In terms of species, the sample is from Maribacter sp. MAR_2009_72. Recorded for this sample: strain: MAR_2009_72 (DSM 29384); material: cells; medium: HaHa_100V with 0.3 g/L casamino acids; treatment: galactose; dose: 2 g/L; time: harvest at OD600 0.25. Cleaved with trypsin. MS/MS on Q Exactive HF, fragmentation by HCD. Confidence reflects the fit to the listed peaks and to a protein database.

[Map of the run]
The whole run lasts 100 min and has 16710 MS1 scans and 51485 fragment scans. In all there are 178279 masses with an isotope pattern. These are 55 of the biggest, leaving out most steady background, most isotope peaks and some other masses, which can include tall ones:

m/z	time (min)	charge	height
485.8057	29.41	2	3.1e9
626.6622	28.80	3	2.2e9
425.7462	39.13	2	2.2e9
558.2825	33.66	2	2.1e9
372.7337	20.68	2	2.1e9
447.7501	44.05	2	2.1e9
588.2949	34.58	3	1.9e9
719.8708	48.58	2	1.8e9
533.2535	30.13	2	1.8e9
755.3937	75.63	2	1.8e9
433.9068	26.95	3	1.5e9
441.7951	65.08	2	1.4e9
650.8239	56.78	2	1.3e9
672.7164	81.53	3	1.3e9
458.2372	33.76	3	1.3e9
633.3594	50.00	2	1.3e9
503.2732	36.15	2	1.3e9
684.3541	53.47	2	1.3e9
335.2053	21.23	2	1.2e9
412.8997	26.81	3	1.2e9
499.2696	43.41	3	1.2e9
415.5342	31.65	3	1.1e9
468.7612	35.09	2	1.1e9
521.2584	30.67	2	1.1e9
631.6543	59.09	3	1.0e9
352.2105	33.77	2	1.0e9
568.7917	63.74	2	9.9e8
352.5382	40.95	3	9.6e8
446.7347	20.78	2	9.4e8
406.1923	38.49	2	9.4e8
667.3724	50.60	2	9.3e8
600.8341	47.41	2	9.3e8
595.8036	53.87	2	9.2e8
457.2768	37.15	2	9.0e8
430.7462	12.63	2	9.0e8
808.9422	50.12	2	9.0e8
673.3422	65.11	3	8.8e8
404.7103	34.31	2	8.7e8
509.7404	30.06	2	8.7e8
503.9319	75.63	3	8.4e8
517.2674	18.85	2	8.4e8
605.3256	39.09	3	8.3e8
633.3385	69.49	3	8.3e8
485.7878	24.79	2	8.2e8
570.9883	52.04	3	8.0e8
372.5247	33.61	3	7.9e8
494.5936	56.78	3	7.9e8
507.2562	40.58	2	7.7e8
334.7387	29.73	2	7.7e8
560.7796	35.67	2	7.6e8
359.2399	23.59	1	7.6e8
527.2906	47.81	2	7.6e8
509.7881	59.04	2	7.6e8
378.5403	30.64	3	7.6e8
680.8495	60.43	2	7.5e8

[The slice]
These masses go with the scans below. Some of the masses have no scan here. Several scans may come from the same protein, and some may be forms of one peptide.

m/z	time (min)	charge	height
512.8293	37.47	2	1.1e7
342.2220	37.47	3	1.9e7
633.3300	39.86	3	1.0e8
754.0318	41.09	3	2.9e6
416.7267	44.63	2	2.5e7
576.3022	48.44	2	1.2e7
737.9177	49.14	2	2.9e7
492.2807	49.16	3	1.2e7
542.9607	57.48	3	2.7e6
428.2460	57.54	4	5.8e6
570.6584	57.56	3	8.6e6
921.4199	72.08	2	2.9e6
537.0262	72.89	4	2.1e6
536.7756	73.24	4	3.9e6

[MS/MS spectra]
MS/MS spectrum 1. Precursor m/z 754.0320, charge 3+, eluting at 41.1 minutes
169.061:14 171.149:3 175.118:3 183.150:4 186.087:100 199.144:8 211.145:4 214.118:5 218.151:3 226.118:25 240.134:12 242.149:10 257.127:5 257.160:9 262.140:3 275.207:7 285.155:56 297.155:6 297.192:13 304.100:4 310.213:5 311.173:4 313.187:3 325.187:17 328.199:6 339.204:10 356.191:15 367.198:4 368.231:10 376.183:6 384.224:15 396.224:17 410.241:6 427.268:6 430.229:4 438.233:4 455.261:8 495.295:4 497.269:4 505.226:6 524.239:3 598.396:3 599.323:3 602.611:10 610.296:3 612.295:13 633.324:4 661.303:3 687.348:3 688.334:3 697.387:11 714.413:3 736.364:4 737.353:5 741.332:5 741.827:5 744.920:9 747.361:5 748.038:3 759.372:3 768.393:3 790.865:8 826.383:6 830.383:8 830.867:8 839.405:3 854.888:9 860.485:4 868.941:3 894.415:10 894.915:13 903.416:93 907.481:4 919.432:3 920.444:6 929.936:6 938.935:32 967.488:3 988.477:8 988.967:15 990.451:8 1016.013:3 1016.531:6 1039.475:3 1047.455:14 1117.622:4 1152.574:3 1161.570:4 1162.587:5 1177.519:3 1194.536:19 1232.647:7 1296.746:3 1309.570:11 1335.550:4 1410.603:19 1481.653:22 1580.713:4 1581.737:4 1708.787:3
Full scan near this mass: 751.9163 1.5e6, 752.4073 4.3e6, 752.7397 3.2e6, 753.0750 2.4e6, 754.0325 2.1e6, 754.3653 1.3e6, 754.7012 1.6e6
Peak identities:
y2 +DK	262.14
y3 +N	376.18
y4 +E	505.23
y5 +K	633.32
y6 +N	747.36
y9 +GGE	990.45
y10 +G	1047.46
y10++	524.24
y11 +F	1194.54
y12 +D	1309.57
y13 +T	1410.60
y14 +A	1481.65
y14++	741.33
y15 +V	1580.71
y15++	790.87
y16++ +A	826.38
y17 +G	1708.79
y17++	854.89
y18++ +P	903.42
y19++ +A	938.94
y20++ +V	988.48
b2 +AN	186.09
b3 +V	285.16
b4 +V	384.22
b5 +A	455.26
y11-NH3	1177.52
y18-H2O++	894.42
y18-NH3++	894.92
y19-H2O++	929.94
b2-NH3	169.06
b4-NH3	367.20
b5-NH3	438.23
a3	257.16
a5	427.27
p-H2O+++	748.04
int. VV-CO	171.15
int. VV	199.14
int. NV	214.12
int. APG	226.12
int. AVA	242.15
int. APGA	297.16
int. NVV	313.19
int. VAPG	325.19
int. PGAVA	396.22
int. PGAVAT	497.27
ID: ANVVAPGAVATDFGGGENKENDK
Match probability: 0.99

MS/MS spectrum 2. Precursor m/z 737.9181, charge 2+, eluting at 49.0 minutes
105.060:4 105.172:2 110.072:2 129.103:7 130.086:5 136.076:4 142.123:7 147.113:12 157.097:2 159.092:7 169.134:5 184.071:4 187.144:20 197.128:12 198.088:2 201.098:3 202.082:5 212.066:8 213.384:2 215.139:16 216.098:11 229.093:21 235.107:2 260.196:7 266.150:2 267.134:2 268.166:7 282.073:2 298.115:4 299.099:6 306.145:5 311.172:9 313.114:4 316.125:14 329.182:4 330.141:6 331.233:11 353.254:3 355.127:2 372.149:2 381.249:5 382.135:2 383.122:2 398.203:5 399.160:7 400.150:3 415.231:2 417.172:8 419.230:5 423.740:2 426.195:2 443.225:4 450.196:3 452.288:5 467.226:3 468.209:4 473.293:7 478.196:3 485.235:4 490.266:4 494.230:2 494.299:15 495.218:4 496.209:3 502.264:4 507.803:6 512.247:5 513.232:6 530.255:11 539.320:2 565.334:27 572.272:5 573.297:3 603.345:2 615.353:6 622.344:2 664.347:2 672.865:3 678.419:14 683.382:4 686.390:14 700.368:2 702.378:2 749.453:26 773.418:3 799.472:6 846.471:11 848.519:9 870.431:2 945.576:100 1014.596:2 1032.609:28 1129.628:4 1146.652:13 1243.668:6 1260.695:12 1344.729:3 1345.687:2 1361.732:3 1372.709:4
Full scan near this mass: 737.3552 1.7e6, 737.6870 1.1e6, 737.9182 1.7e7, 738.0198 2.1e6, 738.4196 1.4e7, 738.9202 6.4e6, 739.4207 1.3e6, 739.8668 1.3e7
Peak identities:
y1 +K	147.11
y2 +I	260.20
y3 +A	331.23
y4 +Y	494.30
y5 +A	565.33
y6 +I	678.42
y7 +A	749.45
y8 +V	848.52
y9 +P	945.58
y9++	473.29
y10 +S	1032.61
y11 +N	1146.65
y12 +N	1260.70
y13 +T	1361.73
b2 +IT	215.14
b3 +N	329.18
b4 +N	443.23
b5 +S	530.26
y1-H2O	129.10
y1-NH3	130.09
y10-H2O	1014.60
y10-H2O++	507.80
y11-NH3	1129.63
y12-NH3	1243.67
y13-NH3++	672.87
b2-H2O	197.13
b3-H2O	311.17
b4-NH3	426.20
b5-H2O	512.25
b5-NH3	513.23
a2	187.14
a4	415.23
a5	502.26
int. NS-H2O	184.07
int. TN-H2O	198.09
int. NN-CO	201.10
int. NS	202.08
int. TN	216.10
int. NN	229.09
int. AY	235.11
int. PVA	268.17
int. NNS-H2O	298.12
int. AYA	306.15
int. NNS	316.13
int. TNN	330.14
int. PVAI	381.25
int. NSPV	398.20
int. TNNS	417.17
int. AIAY	419.23
int. PVAIA	452.29
int. PVAIAY	615.35
imm Y	136.08
ID: ITNNSPVAIAYAIK
Match probability: 0.99

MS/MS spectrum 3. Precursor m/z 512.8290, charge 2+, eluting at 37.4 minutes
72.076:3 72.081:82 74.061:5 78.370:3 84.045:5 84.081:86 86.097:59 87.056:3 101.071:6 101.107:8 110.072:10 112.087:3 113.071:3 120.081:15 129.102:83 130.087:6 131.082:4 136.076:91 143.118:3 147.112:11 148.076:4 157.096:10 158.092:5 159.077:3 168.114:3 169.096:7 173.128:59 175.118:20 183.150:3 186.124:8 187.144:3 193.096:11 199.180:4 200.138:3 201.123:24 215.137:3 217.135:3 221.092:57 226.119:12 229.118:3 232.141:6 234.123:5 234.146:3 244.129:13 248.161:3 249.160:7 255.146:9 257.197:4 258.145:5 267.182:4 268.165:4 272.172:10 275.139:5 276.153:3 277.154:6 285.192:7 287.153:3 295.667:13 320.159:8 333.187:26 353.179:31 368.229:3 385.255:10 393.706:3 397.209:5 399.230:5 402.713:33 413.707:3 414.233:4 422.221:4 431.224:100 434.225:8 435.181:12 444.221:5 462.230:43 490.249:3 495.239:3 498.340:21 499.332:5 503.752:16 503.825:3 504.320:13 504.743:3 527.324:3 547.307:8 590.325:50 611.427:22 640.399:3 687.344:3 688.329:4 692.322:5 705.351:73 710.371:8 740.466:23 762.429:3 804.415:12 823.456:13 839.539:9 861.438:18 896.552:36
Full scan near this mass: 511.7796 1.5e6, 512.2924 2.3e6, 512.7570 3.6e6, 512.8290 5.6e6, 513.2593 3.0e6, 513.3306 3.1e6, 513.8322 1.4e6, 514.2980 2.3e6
Peak identities:
y1 +R	175.12
y2 +P	272.17
y3 +L	385.26
y4 +I	498.34
y5 +I	611.43
y6 +E	740.47
y7 +V	839.54
y8 +G	896.55
b2 +KG	186.12
b3 +V	285.19
b4 +E	414.23
b5 +I	527.32
b6 +I	640.40
y1-NH3	158.09
y2-NH3	255.15
y3-NH3	368.23
b2-H2O	168.11
b2-NH3	169.10
b3-H2O	267.18
b3-NH3	268.17
b4-NH3	397.21
a1	101.11
a3	257.20
p-H2O++	503.83
p-NH3++	504.32
imm V	72.08
imm E-H2O	84.05
imm K-NH3	84.08
imm L/I	86.10
imm R-NH3	112.09
ID: KGVEIILPR
Match probability: 0.99

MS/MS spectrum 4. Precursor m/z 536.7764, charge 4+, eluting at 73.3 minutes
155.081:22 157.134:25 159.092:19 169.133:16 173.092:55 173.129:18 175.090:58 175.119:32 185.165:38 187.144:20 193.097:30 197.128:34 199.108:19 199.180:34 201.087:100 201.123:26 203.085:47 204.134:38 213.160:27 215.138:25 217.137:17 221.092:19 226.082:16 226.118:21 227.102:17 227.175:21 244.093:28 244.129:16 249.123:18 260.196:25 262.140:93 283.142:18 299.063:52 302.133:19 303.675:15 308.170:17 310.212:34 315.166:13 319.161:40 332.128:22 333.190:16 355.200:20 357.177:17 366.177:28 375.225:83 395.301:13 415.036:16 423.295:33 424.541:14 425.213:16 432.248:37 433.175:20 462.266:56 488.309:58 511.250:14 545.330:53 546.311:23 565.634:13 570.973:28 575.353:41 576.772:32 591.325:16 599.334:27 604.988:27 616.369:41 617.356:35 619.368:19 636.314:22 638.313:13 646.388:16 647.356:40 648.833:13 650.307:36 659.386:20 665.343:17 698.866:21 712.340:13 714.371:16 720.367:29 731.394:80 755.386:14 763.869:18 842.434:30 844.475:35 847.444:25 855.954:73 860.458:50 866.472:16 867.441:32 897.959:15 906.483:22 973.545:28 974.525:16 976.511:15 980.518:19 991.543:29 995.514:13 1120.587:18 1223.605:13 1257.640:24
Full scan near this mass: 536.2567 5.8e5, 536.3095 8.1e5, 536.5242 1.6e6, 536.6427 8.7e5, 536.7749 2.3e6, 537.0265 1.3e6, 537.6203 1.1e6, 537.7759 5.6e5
Peak identities:
y2 +DK	262.14
y3 +L	375.23
y4 +L	488.31
y5 +E	617.36
y6 +N	731.39
y7 +L	844.48
y8 +F	991.54
y9 +E	1120.59
y10 +H	1257.64
y14++	855.95
y14+++	570.97
y15++ +T	906.48
b2 +MA	203.09
b3 +E	332.13
b4 +T	433.18
b10++	576.77
b11++ +F	650.31
b13++ +LN	763.87
y2-H2O	244.13
y5-H2O	599.33
y6-NH3	714.37
y8-H2O	973.55
y8-NH3	974.53
y14-NH3++	847.44
y15-NH3++	897.96
a2	175.09
int. AET	302.13
int. PEK	355.20
int. LNE	357.18
int. VHE	366.18
int. PEKVH	591.33
int. PEKVHE	720.37
ID: MAETPEKVHEFLNELLDK with an M+1 precursor
Match probability: 0.99

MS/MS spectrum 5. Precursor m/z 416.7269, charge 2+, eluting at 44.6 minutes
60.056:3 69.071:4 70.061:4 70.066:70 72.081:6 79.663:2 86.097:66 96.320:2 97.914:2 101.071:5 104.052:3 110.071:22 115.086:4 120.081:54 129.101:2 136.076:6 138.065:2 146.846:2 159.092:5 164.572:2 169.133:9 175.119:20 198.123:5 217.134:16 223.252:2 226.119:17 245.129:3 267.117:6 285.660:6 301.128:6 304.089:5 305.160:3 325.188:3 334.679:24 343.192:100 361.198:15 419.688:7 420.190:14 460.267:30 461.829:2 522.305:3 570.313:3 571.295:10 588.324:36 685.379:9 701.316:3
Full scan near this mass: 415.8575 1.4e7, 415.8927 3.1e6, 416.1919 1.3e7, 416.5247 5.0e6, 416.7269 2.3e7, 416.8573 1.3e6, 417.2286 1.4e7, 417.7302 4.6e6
Peak identities: nothing assigned
ID: unidentified

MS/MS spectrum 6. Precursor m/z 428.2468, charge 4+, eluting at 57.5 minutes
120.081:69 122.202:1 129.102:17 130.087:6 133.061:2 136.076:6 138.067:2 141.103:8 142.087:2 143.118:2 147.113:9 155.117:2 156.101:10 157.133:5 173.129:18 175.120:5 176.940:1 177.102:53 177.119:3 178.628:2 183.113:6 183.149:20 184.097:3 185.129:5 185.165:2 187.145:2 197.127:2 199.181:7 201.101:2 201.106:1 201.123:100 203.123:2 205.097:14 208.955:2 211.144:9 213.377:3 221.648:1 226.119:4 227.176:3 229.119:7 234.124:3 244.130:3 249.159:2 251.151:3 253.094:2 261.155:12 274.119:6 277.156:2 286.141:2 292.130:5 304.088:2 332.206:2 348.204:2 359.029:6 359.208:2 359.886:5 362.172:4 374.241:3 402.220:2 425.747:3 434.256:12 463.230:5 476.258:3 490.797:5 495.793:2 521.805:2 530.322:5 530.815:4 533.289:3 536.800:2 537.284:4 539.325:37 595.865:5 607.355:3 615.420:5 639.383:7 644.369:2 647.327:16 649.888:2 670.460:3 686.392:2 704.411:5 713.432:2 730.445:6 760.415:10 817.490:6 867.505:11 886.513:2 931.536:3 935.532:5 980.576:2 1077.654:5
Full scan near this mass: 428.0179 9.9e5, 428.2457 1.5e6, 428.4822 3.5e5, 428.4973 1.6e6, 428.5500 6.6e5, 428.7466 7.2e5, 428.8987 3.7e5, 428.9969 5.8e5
Peak identities:
y1 +K	147.11
y2 +N	261.16
y3 +I	374.24
y5 +KL	615.42
y6 +D	730.45
y7 +H	867.51
y7++	434.26
y8++ +L	490.80
y9 +P	1077.65
y9++	539.33
y9+++	359.89
y10++ +L	595.87
y11++ +S	639.38
b2 +DI	229.12
b3 +G	286.14
y1-H2O	129.10
y1-NH3	130.09
y2-NH3	244.13
y7-NH3++	425.75
y9-H2O++	530.32
y9-NH3++	530.82
y12-NH3++	704.41
a2	201.12
int. GF-CO	177.10
int. LP-CO	183.15
int. LI-CO	199.18
int. GF	205.10
int. LP	211.14
int. LI	227.18
int. LH	251.15
int. HD	253.09
int. GFS-H2O	274.12
int. GFS	292.13
int. PLH	348.20
int. PLHD	463.23
imm F	120.08
ID: DIGFSLPLHDKLINK
Match probability: 0.99

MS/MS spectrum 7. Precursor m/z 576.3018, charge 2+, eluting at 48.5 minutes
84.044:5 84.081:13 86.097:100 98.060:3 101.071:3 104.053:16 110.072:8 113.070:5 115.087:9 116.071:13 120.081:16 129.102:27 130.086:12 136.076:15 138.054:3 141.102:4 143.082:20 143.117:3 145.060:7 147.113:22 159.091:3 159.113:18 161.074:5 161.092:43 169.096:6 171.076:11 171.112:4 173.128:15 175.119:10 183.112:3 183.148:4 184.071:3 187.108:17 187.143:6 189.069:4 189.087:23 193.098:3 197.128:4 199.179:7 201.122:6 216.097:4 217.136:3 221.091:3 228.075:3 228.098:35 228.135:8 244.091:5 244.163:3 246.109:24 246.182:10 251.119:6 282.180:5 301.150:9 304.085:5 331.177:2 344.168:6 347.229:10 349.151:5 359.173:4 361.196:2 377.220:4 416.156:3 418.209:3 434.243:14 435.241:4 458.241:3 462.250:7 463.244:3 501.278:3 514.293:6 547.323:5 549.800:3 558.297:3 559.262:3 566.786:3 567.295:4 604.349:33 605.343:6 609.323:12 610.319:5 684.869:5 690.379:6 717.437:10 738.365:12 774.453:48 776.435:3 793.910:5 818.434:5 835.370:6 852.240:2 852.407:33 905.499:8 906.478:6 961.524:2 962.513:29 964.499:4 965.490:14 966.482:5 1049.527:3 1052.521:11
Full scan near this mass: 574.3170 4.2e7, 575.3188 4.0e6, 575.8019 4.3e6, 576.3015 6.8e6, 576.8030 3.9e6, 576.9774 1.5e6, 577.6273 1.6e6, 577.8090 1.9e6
Peak identities:
y1 +K	147.11
y3 +SI	347.23
y4 +D	462.25
y5 +F	609.32
y6 +E	738.37
y7 +N	852.41
y8 +I	965.49
y9 +S	1052.52
b2 +VS	187.11
y1-H2O	129.10
y1-NH3	130.09
b2-H2O	169.10
b3-H2O	282.18
a2	159.11
p-H2O++	567.30
imm E-H2O	84.04
imm K-NH3	84.08
imm L/I	86.10
imm F	120.08
ID: VSINEFDSIK
Match probability: 0.99
Further peaks fit a co-eluting peptide: TSGMGLGLGMVK [z=2] - b2 189.09, b3 246.11, y2 246.18, y3 377.22, y4 434.24, y5 547.32, y6 604.35, y8 774.45, y9 905.50, y10 962.51

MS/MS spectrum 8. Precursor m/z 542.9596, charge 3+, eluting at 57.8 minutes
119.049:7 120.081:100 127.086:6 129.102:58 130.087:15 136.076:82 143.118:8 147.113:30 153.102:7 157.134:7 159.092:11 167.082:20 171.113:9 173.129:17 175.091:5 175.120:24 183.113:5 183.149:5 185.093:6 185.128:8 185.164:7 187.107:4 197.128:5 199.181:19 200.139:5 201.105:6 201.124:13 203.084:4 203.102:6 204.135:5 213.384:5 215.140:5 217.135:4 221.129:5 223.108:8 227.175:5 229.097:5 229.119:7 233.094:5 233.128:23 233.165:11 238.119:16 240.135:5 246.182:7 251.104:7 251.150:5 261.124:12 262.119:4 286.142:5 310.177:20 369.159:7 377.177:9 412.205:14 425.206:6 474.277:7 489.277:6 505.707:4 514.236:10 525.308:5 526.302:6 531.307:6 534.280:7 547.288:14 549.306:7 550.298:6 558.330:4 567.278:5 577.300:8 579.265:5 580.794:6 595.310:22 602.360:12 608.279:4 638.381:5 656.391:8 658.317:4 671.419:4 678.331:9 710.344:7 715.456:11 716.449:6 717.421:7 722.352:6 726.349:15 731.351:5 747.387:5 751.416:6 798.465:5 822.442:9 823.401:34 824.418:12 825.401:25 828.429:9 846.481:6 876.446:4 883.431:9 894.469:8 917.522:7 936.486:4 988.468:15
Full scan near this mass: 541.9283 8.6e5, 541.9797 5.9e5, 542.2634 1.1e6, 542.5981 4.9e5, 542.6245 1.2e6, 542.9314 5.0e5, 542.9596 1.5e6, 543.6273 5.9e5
Peak identities:
y1 +K	147.11
y2 +Y	310.18
y3 +D	425.21
y5 +GI	595.31
y6 +M	726.35
y7 +P	823.40
y7++	412.21
b2 +II	227.18
y1-H2O	129.10
y1-NH3	130.09
y5-H2O	577.30
a2	199.18
int. GID	286.14
int. PMGID	514.24
imm F	120.08
imm Y	136.08
ID: IIKVDSFPMGIDYK with an M+1 precursor
Match probability: 0.99

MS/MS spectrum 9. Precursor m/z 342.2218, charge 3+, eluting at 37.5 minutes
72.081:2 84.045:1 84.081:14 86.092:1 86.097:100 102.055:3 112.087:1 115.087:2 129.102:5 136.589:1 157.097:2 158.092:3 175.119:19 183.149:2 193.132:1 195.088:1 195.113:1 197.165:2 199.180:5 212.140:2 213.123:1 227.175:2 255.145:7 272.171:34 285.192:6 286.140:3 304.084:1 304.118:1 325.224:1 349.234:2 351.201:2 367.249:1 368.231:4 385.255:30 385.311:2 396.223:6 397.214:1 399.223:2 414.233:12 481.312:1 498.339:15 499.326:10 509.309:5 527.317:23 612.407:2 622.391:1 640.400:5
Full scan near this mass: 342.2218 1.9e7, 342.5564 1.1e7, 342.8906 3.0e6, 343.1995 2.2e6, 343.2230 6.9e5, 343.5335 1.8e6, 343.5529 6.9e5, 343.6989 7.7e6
The same neutral mass as scan 3, at another charge and at about the same time. Recurring here: scan 3's b3, b4, b5, b6, y1, y2, y3 and y4.
Peak identities:
y1 +R	175.12
y2 +P	272.17
y2++	136.59
y3 +L	385.26
y3++	193.13
y4 +I	498.34
b3 +KGV	285.19
b4 +E	414.23
b5 +I	527.32
b6 +I	640.40
y1-NH3	158.09
y2-NH3	255.15
y3-NH3	368.23
y4-NH3	481.31
b4-H2O	396.22
b5-H2O	509.31
b6-H2O	622.39
a5	499.33
a6	612.41
int. GV-CO	129.10
int. GV	157.10
int. II-CO	199.18
int. II	227.18
int. GVE	286.14
int. GVEI	399.22
imm V	72.08
imm E-H2O	84.05
imm K-NH3	84.08
imm L/I	86.10
imm E	102.06
imm R-NH3	112.09
ID: KGVEIILPR
Match probability: 0.99

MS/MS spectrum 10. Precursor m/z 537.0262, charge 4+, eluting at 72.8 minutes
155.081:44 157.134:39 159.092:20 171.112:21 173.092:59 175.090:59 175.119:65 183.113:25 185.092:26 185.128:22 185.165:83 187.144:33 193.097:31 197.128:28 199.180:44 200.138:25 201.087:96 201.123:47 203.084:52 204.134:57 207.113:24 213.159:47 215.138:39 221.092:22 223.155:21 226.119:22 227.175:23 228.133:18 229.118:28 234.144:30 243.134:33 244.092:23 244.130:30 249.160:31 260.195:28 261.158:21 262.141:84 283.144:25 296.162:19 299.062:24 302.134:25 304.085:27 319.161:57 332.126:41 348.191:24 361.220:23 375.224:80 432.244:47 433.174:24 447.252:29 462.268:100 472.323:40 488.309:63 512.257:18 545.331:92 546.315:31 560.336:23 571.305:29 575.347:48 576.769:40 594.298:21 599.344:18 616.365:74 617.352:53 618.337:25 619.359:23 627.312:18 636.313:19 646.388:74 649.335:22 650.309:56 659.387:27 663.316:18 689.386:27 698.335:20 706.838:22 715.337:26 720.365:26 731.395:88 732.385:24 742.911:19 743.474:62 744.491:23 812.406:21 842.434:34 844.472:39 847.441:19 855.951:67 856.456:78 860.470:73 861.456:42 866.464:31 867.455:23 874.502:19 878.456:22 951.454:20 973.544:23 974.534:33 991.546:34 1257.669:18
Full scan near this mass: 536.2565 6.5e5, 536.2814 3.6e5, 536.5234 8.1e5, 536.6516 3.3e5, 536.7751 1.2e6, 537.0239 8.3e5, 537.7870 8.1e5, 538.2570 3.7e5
Peak identities:
y2 +DK	262.14
y3 +L	375.22
y4 +L	488.31
y5 +E	617.35
y6 +N	731.40
y7 +L	844.47
y8 +F	991.55
y10 +HE	1257.67
y12++ +KV	742.91
y14++ +PE	855.95
b2 +MA	203.08
b3 +E	332.13
b4 +T	433.17
b9++	512.26
b10++ +E	576.77
b11++ +F	650.31
b12++ +L	706.84
y2-H2O	244.13
y5-H2O	599.34
y8-H2O	973.54
y8-NH3	974.53
y14-NH3++	847.44
b12-NH3++	698.34
a2	175.09
int. AET	302.13
int. PEKVHE	720.37
y14++ isotope	856.46
ID: MAETPEKVHEFLNELLDK with an M+2 precursor
Match probability: 0.99

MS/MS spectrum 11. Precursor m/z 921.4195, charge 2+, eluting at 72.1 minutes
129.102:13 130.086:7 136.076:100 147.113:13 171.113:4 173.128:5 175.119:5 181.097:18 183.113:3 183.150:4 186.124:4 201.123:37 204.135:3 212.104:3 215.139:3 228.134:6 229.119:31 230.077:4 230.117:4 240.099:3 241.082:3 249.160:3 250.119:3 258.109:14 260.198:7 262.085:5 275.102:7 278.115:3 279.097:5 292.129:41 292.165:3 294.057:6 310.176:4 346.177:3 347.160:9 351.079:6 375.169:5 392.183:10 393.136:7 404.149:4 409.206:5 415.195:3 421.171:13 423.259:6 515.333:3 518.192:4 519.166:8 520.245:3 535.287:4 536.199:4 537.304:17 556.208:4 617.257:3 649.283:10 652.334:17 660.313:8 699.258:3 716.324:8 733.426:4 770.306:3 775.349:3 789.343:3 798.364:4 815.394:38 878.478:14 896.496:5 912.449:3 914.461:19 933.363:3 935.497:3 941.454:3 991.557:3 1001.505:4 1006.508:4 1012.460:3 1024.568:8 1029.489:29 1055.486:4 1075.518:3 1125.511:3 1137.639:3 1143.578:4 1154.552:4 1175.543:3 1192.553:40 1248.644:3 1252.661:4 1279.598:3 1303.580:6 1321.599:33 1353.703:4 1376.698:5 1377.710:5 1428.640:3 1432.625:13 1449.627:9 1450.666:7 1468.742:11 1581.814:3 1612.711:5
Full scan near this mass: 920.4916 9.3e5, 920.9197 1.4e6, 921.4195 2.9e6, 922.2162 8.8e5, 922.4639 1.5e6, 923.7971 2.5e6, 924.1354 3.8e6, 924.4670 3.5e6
Peak identities:
y1 +K	147.11
y2 +L	260.20
y3 +Y	423.26
y4 +N	537.30
y5 +D	652.33
y6 +Y	815.39
y7 +V	914.46
y8 +D	1029.49
y9 +Y	1192.55
y10 +E	1321.60
y12 +YQ	1612.71
b2 +DL	229.12
b3 +Y	392.18
b4 +Q	520.25
b5 +E	649.28
y1-H2O	129.10
y1-NH3	130.09
y6-NH3	798.36
y8-NH3	1012.46
y9-NH3	1175.54
y10-H2O	1303.58
y11-NH3	1432.63
y11-H2O++	716.32
a2	201.12
int. DN	230.08
int. QE-H2O	240.10
int. NY-CO	250.12
int. QE	258.11
int. NY	278.12
int. YD	279.10
int. YQ	292.13
int. YQE	421.17
int. QEYD	536.20
int. YDNY	556.21
imm Y	136.08
ID: DLYQEYDVYDNYLK with an M+1 precursor
Match probability: 0.99

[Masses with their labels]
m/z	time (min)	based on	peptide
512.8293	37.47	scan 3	KGVEIILPR
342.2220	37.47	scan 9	KGVEIILPR
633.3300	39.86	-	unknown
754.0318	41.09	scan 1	ANVVAPGAVATDFGGGENKENDK
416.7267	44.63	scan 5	unknown
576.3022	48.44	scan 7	VSINEFDSIK
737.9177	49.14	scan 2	ITNNSPVAIAYAIK
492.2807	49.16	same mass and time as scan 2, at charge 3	ITNNSPVAIAYAIK
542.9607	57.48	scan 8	IIKVDSFPMGIDYK with an M+1 precursor
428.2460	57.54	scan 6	DIGFSLPLHDKLINK
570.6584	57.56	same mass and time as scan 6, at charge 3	DIGFSLPLHDKLINK
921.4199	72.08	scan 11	DLYQEYDVYDNYLK with an M+1 precursor
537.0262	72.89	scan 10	MAETPEKVHEFLNELLDK with an M+2 precursor
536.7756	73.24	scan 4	MAETPEKVHEFLNELLDK with an M+1 precursor